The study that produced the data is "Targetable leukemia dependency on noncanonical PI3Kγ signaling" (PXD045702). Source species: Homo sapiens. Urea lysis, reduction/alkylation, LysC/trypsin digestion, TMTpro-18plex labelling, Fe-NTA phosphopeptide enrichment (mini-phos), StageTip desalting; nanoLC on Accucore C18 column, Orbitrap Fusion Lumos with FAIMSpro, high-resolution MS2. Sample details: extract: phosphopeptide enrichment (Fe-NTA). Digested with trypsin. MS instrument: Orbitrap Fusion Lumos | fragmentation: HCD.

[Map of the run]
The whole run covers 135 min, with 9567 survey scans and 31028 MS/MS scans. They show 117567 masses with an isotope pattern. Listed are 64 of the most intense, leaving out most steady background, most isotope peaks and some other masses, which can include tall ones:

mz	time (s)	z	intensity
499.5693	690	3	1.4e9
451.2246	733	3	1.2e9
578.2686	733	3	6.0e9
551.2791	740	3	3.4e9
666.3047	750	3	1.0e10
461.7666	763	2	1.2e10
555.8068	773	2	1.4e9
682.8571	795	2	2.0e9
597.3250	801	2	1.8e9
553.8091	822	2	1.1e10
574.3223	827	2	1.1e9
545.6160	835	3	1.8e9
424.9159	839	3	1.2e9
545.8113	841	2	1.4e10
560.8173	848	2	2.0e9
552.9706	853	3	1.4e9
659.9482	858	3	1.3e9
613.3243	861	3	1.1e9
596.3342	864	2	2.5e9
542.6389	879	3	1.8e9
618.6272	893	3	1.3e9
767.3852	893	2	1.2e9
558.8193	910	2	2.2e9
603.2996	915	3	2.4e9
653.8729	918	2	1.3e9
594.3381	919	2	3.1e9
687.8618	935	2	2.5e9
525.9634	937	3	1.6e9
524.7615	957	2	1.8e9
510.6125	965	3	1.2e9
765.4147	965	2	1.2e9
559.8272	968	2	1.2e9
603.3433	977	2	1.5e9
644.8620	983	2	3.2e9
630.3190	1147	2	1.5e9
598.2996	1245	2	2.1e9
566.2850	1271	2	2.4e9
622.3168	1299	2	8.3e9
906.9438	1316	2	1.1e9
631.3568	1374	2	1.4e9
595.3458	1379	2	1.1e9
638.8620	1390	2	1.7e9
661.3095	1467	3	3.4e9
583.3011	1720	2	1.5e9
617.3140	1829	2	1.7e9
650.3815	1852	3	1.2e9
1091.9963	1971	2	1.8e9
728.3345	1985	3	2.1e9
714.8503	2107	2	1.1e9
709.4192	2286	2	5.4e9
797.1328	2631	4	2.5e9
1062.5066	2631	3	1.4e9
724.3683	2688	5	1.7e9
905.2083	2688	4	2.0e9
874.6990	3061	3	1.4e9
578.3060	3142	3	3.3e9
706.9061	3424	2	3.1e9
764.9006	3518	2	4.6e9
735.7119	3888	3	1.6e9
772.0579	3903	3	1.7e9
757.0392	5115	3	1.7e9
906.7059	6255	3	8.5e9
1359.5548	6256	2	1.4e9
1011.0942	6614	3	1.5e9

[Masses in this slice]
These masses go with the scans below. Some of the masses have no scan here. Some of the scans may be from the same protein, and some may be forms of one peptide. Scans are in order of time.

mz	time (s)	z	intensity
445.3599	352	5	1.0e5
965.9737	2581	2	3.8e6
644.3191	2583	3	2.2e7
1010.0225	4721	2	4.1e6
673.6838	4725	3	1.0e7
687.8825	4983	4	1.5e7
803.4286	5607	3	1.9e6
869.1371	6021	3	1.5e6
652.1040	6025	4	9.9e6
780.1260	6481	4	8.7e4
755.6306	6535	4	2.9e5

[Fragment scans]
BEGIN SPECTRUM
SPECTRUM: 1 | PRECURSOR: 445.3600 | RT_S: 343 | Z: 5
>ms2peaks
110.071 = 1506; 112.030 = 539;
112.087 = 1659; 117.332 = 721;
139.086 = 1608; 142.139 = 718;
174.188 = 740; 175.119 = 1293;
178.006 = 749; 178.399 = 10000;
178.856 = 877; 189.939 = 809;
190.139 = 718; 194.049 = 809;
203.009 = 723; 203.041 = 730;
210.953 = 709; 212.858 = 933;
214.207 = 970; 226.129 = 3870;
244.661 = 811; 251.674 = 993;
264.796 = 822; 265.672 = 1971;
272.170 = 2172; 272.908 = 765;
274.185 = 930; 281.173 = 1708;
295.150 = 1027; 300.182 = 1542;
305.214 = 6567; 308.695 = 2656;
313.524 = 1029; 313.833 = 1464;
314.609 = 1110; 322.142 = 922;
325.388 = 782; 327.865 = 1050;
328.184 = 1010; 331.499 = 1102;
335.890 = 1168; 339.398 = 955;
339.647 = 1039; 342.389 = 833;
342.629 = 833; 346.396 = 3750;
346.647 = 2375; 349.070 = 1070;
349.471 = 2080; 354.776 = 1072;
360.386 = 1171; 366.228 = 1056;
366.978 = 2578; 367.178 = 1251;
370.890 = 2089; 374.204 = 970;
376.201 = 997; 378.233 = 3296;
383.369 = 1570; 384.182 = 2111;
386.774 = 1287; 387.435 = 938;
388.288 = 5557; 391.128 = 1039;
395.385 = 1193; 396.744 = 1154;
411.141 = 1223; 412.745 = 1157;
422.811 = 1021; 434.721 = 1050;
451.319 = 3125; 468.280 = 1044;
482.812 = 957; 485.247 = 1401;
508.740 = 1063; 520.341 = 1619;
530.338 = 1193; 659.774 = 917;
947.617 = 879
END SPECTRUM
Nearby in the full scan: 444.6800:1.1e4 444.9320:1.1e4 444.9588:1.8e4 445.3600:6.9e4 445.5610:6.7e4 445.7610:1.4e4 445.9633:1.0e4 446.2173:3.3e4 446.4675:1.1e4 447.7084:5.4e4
Best match: unknown

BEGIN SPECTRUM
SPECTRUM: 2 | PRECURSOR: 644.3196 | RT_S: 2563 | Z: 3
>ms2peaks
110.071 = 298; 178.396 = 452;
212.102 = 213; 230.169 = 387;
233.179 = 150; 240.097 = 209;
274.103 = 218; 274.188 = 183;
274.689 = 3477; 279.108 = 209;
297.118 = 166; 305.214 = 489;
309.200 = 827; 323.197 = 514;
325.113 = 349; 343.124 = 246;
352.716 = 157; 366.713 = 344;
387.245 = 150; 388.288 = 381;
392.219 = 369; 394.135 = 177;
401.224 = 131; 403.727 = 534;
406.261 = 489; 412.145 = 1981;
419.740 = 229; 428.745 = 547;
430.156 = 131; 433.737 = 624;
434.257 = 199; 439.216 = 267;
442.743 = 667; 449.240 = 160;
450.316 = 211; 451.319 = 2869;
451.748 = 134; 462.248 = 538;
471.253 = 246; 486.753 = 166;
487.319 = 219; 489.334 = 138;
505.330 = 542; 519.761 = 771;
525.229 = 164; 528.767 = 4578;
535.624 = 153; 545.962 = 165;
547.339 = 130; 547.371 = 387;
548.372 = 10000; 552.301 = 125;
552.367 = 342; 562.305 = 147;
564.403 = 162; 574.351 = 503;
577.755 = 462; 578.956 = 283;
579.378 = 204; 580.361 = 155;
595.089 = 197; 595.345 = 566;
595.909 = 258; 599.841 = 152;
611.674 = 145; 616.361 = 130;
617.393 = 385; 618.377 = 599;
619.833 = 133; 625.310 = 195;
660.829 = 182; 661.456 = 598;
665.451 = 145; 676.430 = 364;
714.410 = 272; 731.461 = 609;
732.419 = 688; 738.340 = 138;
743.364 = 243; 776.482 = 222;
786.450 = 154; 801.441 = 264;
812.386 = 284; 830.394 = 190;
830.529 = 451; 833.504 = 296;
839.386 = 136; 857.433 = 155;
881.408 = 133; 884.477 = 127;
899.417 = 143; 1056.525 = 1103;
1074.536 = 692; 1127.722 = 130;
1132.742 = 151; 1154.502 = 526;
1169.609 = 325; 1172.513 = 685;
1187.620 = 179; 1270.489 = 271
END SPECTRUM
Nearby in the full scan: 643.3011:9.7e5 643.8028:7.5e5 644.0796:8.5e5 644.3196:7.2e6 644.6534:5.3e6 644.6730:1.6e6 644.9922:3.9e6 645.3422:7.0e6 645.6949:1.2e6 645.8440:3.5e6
Best match: [+304.2071]-TVS[+79.9663]ASS[+79.9663]TGDLPK[+304.2071] (85%); alternatively [+304.2071]-TVS[+79.9663]ASST[+79.9663]GDLPK[+304.2071] (15%)
Fragments explained for the first candidate:
- 548.37: y2
- 274.69: y2²⁺
- 451.32: y1
- 732.42: b5-H3PO4
- 1172.51: b9-H3PO4
- 661.46: y3
- 505.33: b2
- 574.35: b3-H3PO4
- 305.21: tag ion
- 406.26: b1
- 833.50: y5
- 812.39: b5-H2O
- 1270.49: b9
- 743.36: b4
- 776.48: y4
- 487.32: b2-H2O
- 274.10: internal-TGD
- 830.39: b5
- 899.42: b6-H3PO4

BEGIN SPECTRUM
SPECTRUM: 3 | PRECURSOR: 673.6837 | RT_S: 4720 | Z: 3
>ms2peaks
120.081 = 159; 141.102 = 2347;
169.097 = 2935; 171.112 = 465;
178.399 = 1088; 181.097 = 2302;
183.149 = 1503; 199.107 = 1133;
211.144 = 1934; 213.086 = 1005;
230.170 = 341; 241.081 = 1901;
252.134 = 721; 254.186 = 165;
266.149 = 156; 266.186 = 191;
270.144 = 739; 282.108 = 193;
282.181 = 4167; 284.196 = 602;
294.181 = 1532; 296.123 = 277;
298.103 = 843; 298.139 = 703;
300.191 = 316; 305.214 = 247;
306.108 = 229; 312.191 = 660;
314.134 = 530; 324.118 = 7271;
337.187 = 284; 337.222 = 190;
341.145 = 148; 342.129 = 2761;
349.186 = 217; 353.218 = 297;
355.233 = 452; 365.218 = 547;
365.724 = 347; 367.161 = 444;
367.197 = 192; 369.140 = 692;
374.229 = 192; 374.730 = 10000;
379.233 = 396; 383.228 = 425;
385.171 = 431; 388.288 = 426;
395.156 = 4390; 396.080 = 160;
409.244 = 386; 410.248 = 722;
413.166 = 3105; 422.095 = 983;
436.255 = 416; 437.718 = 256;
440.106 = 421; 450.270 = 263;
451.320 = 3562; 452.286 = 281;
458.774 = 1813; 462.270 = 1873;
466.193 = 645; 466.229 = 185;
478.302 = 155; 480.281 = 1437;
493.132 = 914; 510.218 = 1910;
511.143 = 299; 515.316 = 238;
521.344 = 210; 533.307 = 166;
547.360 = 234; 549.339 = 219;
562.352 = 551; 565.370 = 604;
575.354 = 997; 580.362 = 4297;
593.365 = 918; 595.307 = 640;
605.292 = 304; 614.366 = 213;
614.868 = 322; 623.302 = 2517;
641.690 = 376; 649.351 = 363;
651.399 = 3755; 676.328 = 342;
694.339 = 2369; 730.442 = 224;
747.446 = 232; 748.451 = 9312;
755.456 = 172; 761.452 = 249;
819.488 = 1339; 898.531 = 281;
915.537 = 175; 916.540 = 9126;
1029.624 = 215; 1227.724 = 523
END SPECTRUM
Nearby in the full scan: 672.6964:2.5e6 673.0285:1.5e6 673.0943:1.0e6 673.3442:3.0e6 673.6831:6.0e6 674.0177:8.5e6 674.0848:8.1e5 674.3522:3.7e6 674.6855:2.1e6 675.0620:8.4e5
Best match: [+42.0106]-S[+79.9663]ETAPLAPTIPAPAEK[+304.2071] (95%)
Peaks accounted for:
- 374.73: y4²⁺
- 748.45: y4
- 916.54: y6
- 580.36: y2
- 282.18: internal-APL
- 651.40: y3
- 451.32: y1
- 413.17: b4-H3PO4
- 169.10: internal-AP
- 342.13: b3-H3PO4
- 623.30: b6-H3PO4
- 694.34: b7-H3PO4
- 141.10: internal-AP-CO
- 181.10: internal-PT-H2O
- 211.14: internal-PL
- 510.22: b5-H3PO4
- 241.08: b2-H3PO4
- 458.77: y6²⁺
- 294.18: internal-PTI-H2O
- 183.15: internal-PL-CO
- 480.28: internal-PLAPT
- 819.49: y5
- 199.11: internal-PT
- 422.10: b3-H2O
- 593.37: internal-PLAPTI
- 493.13: b4-H2O
- 270.14: internal-TAP
- 410.25: y5²⁺
- 252.13: internal-TAP-H2O
- 298.14: internal-PAE
- 312.19: internal-PTI
- 562.35: y2-H2O
- 1227.72: y9
- 171.11: internal-PT-CO
- 383.23: internal-TAPL
- 440.11: b3
- 379.23: internal-PLAP
- 409.24: internal-PTIP
- 365.72: y4-H2O²⁺
- 614.87: y9²⁺+i
- 511.14: b4
- 353.22: internal-APLA
- 337.19: internal-PAPA
- 898.53: y6-H2O
- 305.21: tag ion
- 515.32: y7²⁺
- 730.44: y4-H2O
- 1029.62: y7
- 614.37: y9²⁺
- 466.23: internal-PAPAE
- 266.15: internal-PAP

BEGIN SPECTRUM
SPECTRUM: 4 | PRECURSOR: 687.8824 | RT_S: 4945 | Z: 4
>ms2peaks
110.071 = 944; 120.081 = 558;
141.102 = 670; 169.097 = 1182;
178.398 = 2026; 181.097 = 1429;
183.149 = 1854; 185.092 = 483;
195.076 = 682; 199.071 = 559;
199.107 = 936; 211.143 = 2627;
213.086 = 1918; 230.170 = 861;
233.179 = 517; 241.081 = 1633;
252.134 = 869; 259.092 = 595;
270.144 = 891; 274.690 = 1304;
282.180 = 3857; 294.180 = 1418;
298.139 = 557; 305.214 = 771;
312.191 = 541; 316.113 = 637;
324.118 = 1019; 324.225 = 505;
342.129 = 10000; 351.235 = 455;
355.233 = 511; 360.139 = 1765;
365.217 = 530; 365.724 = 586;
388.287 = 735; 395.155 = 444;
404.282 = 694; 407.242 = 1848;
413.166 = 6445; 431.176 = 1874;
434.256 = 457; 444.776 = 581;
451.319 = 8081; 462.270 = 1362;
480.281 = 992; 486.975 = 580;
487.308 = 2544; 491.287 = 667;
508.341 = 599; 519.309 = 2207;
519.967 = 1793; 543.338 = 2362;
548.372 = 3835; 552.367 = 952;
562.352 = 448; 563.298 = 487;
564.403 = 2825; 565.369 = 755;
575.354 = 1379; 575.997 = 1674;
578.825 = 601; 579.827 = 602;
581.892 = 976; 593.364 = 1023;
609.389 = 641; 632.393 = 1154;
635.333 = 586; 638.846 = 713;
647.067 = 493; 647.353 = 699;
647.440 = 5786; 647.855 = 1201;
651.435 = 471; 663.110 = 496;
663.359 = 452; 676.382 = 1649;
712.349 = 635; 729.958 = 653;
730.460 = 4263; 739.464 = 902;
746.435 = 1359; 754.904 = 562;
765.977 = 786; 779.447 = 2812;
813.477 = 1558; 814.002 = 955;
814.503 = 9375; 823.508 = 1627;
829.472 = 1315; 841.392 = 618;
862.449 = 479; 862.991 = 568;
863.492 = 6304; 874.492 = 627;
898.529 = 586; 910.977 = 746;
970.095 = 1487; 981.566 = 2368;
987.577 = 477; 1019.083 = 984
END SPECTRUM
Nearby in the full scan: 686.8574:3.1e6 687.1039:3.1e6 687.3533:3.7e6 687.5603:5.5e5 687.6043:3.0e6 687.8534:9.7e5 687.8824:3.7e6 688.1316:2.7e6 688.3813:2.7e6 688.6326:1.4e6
Best match: [+42.0106]-SETAPLAPTIPAPAEK[+304.2071]T[+79.9663]PVK[+304.2071] (98%)
Peaks accounted for:
- 342.13: b3-H2O
- 814.50: y10-H3PO4²⁺
- 451.32: y1
- 413.17: b4-H2O
- 863.49: y10²⁺
- 647.44: y3
- 730.46: y8-H3PO4²⁺
- 282.18: internal-APL
- 779.45: y8²⁺
- 211.14: internal-PL
- 431.18: b4
- 183.15: internal-PL-CO
- 519.97: y8³⁺
- 360.14: b3
- 576.00: y10³⁺
- 241.08: b2-H2O
- 970.10: y13-H3PO4²⁺
- 181.10: internal-PT-H2O
- 294.18: internal-PTI-H2O
- 169.10: internal-AP
- 593.36: internal-PLAPTI
- 480.28: internal-PLAPT
- 1019.08: y13²⁺
- 581.89: y5-H3PO4²⁺
- 199.11: internal-PT
- 270.14: internal-TAP
- 252.13: internal-TAP-H2O
- 765.98: y9-H3PO4²⁺
- 305.21: tag ion
- 141.10: internal-AP-CO
- 712.35: b7
- 259.09: b2
- 898.53: internal-PAPAEK[+304.2071]
- 298.14: internal-PAE
- 312.19: internal-PTI
- 324.23: y3²⁺
- 562.35: internal-EK[+304.2071]

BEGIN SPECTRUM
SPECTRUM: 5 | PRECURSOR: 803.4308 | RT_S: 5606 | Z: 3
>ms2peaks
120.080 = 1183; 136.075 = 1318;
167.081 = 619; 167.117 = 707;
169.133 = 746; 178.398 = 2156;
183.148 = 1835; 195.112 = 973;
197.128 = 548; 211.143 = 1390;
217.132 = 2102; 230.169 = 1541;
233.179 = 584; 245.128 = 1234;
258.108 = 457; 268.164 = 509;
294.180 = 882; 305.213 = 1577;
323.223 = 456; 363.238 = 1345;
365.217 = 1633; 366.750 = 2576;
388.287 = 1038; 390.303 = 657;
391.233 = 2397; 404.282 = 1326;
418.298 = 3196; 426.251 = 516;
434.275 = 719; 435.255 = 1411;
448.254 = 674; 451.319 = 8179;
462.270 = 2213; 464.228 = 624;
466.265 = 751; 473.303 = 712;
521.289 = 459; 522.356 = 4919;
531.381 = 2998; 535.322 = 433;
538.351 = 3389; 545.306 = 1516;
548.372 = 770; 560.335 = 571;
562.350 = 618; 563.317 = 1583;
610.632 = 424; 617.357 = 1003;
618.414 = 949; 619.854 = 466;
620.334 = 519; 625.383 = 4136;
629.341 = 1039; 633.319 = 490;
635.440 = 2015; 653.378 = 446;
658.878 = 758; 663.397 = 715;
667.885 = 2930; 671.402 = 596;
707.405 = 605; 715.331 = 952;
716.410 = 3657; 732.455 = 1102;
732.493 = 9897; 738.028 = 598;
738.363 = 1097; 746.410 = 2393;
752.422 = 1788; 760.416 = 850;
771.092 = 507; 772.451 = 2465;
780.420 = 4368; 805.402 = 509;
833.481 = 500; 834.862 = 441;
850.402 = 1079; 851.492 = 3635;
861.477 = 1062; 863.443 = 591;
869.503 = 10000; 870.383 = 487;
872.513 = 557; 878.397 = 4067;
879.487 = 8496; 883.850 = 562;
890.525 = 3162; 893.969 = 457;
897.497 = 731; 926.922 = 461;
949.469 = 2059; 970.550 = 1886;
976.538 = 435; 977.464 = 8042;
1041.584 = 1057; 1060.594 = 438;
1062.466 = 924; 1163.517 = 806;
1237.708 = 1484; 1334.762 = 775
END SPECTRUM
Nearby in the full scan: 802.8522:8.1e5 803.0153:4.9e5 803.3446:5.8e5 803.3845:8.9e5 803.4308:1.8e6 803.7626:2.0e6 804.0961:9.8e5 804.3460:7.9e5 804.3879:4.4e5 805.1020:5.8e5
Best match: [+304.2071]-VS[+79.9663]SGYVPPPVATPFSSK[+304.2071] (65%); alternatively [+304.2071]-VSS[+79.9663]GYVPPPVATPFSSK[+304.2071] (35%)
Fragments explained for the first candidate:
- 869.50: y5
- 879.49: b6-H3PO4
- 451.32: y1
- 977.46: b6
- 780.42: b5-H3PO4
- 625.38: y3
- 878.40: b5
- 716.41: y11²⁺
- 851.49: y5-H2O
- 538.35: y2
- 667.89: y10²⁺
- 772.45: y4
- 391.23: internal-VPPP
- 462.27: internal-PPPVA
- 217.13: internal-PF-CO
- 949.47: a6
- 970.55: y6
- 365.22: internal-PPVA
- 563.32: internal-PPPVAT
- 305.21: tag ion
- 1237.71: y9
- 435.26: y5²⁺
- 404.28: b1
- 136.08: imm Y
- 245.13: internal-PF
- 120.08: imm F
- 850.40: a5
- 1041.58: y7
- 617.36: b4-H3PO4
- 195.11: internal-PP
- 715.33: b4
- 294.18: internal-VPP
- 1334.76: y10
- 658.88: y10-H2O²⁺
- 466.27: internal-PPVAT
- 169.13: internal-VP-CO
- 473.30: b2-H3PO4
- 167.12: internal-PP-CO
- 707.41: y11-H2O²⁺
- 560.34: b3-H3PO4
- 197.13: internal-VP
- 426.25: y5-H2O²⁺
- 268.16: internal-PVA
- 976.54: b7-H3PO4

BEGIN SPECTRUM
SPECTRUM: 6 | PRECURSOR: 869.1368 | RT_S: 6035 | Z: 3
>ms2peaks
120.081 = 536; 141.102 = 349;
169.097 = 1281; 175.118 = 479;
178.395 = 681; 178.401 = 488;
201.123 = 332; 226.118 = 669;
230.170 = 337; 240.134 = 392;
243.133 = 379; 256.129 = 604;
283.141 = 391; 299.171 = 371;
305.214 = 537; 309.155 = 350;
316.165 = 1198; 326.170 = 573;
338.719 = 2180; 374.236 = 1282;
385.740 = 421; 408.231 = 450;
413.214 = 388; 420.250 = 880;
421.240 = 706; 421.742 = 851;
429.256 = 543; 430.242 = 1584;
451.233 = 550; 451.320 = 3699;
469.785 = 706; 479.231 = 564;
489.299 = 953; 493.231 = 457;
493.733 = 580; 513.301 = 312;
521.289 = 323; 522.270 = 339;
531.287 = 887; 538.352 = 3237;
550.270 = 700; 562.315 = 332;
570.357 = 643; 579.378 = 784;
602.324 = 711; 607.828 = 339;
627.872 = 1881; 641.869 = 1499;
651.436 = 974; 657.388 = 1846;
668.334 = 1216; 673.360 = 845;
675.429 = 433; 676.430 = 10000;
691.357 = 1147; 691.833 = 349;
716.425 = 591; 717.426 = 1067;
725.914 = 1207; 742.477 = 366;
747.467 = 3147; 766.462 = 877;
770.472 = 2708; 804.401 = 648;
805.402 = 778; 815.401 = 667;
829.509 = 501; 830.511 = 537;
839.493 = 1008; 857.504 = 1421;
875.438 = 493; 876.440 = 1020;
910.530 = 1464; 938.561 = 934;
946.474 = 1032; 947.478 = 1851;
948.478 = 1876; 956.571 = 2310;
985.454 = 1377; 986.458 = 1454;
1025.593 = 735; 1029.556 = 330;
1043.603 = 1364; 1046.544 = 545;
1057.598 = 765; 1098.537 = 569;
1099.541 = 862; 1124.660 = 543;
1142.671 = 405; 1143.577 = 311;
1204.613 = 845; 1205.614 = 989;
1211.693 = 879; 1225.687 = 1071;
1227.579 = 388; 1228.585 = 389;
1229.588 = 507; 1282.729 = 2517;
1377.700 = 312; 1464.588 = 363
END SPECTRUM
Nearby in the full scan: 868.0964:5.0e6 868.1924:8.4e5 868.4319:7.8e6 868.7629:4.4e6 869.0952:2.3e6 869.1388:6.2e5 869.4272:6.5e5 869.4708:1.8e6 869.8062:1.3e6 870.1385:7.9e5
Best match: [+304.2071]-PSPAISVSVS[+79.9663]APAFYAPQK[+304.2071] (95%)
Peaks accounted for:
- 676.43: y3
- 451.32: y1
- 747.47: y4
- 770.47: b5
- 1282.73: b11-H3PO4
- 956.57: b7
- 338.72: y3²⁺
- 657.39: b4
- 910.53: y5
- 857.50: b6
- 1043.60: b8
- 374.24: y4²⁺
- 169.10: internal-PA
- 316.17: internal-PAF
- 1225.69: y8
- 839.49: b6-H2O
- 489.30: b2
- 938.56: b7-H2O
- 1211.69: b10-H3PO4
- 579.38: y2
- 1057.60: y6
- 1025.59: b8-H2O
- 226.12: internal-PQ
- 256.13: internal-SPA
- 479.23: internal-PAFY
- 1124.66: b9-H2O
- 305.21: tag ion
- 120.08: imm F
- 829.51: a6
- 1142.67: b9
- 240.13: internal-APA
- 742.48: a5
- 141.10: internal-PA-CO
- 201.12: internal-IS

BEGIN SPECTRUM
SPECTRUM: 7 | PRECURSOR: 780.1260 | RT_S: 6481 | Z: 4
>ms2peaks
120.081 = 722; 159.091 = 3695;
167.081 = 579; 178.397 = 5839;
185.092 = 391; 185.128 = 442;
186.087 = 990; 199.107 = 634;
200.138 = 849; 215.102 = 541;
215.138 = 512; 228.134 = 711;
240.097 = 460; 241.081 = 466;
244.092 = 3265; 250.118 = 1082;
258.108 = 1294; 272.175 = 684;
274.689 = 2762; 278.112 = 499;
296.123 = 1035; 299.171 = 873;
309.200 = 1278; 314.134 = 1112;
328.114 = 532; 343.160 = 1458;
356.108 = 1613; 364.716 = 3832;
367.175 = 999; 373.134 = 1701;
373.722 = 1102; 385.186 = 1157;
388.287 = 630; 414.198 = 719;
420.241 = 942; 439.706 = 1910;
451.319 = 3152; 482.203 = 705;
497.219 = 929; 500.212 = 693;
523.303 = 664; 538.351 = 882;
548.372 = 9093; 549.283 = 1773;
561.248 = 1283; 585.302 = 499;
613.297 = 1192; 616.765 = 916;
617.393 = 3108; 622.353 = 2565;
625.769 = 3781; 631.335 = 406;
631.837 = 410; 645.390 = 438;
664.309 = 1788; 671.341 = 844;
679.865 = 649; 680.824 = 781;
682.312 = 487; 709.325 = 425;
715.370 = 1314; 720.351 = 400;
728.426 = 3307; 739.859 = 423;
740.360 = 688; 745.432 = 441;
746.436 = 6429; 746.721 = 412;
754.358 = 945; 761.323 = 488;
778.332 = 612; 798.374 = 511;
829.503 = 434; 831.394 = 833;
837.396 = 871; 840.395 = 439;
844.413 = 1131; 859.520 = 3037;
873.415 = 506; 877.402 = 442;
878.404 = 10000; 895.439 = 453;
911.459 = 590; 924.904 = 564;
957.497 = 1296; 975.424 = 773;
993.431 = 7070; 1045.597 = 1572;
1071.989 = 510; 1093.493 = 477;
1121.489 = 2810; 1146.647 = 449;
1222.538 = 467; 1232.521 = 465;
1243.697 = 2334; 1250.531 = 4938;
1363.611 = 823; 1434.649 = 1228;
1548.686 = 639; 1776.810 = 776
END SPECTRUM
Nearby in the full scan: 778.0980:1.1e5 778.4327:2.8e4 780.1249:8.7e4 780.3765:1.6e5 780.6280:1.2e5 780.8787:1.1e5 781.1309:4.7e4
Best match: [+304.2071]-DEDDVDQELANIDPTWIES[+79.9663]PK[+304.2071] (99%)
Peaks accounted for:
- 878.40: b5
- 548.37: y2
- 993.43: b6
- 746.44: y4-H3PO4
- 1250.53: b8
- 159.09: imm W
- 244.09: internal-DQ
- 451.32: y1
- 617.39: y3-H3PO4
- 859.52: y5-H3PO4
- 1121.49: b7
- 274.69: y2²⁺
- 622.35: y8-H3PO4²⁺
- 1243.70: y8-H3PO4
- 664.31: b3
- 549.28: b2
- 373.13: internal-DQE
- 1045.60: y6-H3PO4
- 343.16: internal-VDQ
- 715.37: y3
- 957.50: y5
- 258.11: internal-QE
- 309.20: y3-H3PO4²⁺
- 1434.65: b10
- 385.19: internal-PTW
- 844.41: y4
- 314.13: internal-DPT
- 373.72: y4-H3PO4²⁺
- 296.12: internal-DPT-H2O
- 367.18: internal-PTW-H2O
- 186.09: internal-AN
- 420.24: b1
- 299.17: internal-LAN
- 200.14: internal-NI-CO
- 671.34: y8²⁺
- 1363.61: b9
- 1776.81: b13
- 975.42: b6-H2O
- 414.20: y4-NH3²⁺
- 228.13: internal-NI
- 500.21: internal-DPTW
- 523.30: y6-H3PO4²⁺
- 679.87: y9-H3PO4²⁺
- 1548.69: b11
- 199.11: internal-PT
- 215.10: internal-DV
- 761.32: b4-H2O
- 1093.49: a7
- 1222.54: a8
- 1232.52: b8-H2O
- 240.10: internal-QE-H2O
- 1146.65: y7-H3PO4
- 185.13: internal-LA

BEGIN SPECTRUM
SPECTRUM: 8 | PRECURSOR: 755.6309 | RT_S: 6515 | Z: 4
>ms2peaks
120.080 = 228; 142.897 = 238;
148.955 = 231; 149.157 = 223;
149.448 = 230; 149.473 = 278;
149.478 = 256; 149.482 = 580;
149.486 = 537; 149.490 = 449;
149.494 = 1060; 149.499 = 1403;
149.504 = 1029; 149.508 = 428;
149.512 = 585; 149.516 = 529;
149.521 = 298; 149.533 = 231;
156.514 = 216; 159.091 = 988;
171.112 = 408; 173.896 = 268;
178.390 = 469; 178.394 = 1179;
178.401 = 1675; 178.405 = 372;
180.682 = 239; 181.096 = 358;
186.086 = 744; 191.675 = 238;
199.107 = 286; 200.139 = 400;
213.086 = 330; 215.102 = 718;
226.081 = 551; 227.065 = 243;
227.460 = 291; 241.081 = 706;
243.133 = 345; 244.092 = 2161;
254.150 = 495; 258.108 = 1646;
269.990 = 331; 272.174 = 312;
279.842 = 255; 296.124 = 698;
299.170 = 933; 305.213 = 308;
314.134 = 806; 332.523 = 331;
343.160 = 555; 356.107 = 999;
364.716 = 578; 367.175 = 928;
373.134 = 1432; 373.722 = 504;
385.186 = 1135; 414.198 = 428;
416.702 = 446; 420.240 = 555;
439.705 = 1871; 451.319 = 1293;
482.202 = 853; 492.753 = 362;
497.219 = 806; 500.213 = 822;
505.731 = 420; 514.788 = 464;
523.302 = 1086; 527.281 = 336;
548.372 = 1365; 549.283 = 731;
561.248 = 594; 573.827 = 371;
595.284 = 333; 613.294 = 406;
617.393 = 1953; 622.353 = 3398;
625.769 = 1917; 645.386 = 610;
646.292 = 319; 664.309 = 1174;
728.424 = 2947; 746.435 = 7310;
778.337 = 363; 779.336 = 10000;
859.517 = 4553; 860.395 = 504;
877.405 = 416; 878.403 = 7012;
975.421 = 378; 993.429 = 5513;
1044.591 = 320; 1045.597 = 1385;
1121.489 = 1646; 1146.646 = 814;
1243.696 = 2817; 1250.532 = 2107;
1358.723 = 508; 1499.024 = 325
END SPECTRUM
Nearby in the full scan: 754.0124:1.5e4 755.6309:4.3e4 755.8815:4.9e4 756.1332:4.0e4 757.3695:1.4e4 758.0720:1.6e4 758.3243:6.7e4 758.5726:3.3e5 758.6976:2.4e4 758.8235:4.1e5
Relative to scan 7, the neutral mass is about 97.98 Da lighter. Shared peaks include that scan's b2, b3, b5, b6, b7, b8, y1 and y2. Moved by the same mass, divided by the ion's charge: scan 7's y3 to 617.39, y4 to 746.44, y5 to 859.52, y8²⁺ to 622.35.
Best match: [+304.2071]-DEDDVDQELANIDPTWIES[-18.0106]PK[+304.2071] (90%)
Peaks accounted for:
- 779.34: b4
- 746.44: y4
- 878.40: b5
- 993.43: b6
- 859.52: y5
- 622.35: y8²⁺
- 728.42: y4-H2O
- 1243.70: y8
- 244.09: internal-DQ
- 1250.53: b8
- 617.39: y3
- 258.11: internal-QE
- 1121.49: b7
- 373.13: internal-DQE
- 1045.60: y6
- 548.37: y2
- 451.32: y1
- 664.31: b3
- 385.19: internal-PTW
- 523.30: y6²⁺
- 159.09: imm W
- 299.17: internal-LAN
- 367.18: internal-PTW-H2O
- 500.21: internal-DPTW
- 1146.65: y7
- 314.13: internal-DPT
- 186.09: internal-AN
- 549.28: b2
- 215.10: internal-DV
- 296.12: internal-ES[-18.0106]P
- 364.72: y4-H2O²⁺
- 343.16: internal-VDQ
- 420.24: b1
- 1358.72: y9
- 373.72: y4²⁺
- 860.40: b5-H2O
- 514.79: y6-NH3²⁺
- 414.20: internal-ANID
- 171.11: internal-PT-CO
- 975.42: b6-H2O
- 573.83: y7²⁺
- 181.10: internal-PT-H2O
- 243.13: internal-EL
- 213.09: internal-DP
- 305.21: tag ion
- 199.11: internal-PT

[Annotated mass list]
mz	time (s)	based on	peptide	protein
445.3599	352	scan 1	unassigned	-
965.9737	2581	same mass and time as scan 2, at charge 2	[+304.2071]-TVS[+79.9663]ASS[+79.9663]TGDLPK[+304.2071] (site uncertain)	SRPK2
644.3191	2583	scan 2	[+304.2071]-TVS[+79.9663]ASS[+79.9663]TGDLPK[+304.2071] (site uncertain)	SRPK2
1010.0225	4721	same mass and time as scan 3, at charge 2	[+42.0106]-S[+79.9663]ETAPLAPTIPAPAEK[+304.2071]	H1-3
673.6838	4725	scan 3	[+42.0106]-S[+79.9663]ETAPLAPTIPAPAEK[+304.2071]	H1-3
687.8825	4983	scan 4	[+42.0106]-SETAPLAPTIPAPAEK[+304.2071]T[+79.9663]PVK[+304.2071]	H1-3
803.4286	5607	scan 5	[+304.2071]-VS[+79.9663]SGYVPPPVATPFSSK[+304.2071] (site uncertain)	ZYX
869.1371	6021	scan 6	[+304.2071]-PSPAISVSVS[+79.9663]APAFYAPQK[+304.2071]	ZYX
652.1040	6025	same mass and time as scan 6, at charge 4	[+304.2071]-PSPAISVSVS[+79.9663]APAFYAPQK[+304.2071]	ZYX
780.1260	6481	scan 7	[+304.2071]-DEDDVDQELANIDPTWIES[+79.9663]PK[+304.2071]	SRPK2
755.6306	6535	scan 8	[+304.2071]-DEDDVDQELANIDPTWIES[-18.0106]PK[+304.2071]	SRPK2

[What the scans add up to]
- Scans 2, 7 and 8: 2 peptides of SRSF protein kinase 2 (SRPK2, P78362). These scans cover residues 362-382 and 492-503 of its 688 residues.
- Scans 3 and 4: 2 peptides of Histone H1.3 (H1-3, P16402). These scans cover residues 2-21 of its 221 residues.
- Scans 5 and 6: 2 peptides of Zyxin (ZYX, Q15942). These scans cover residues 6-24 and 168-184 of its 572 residues.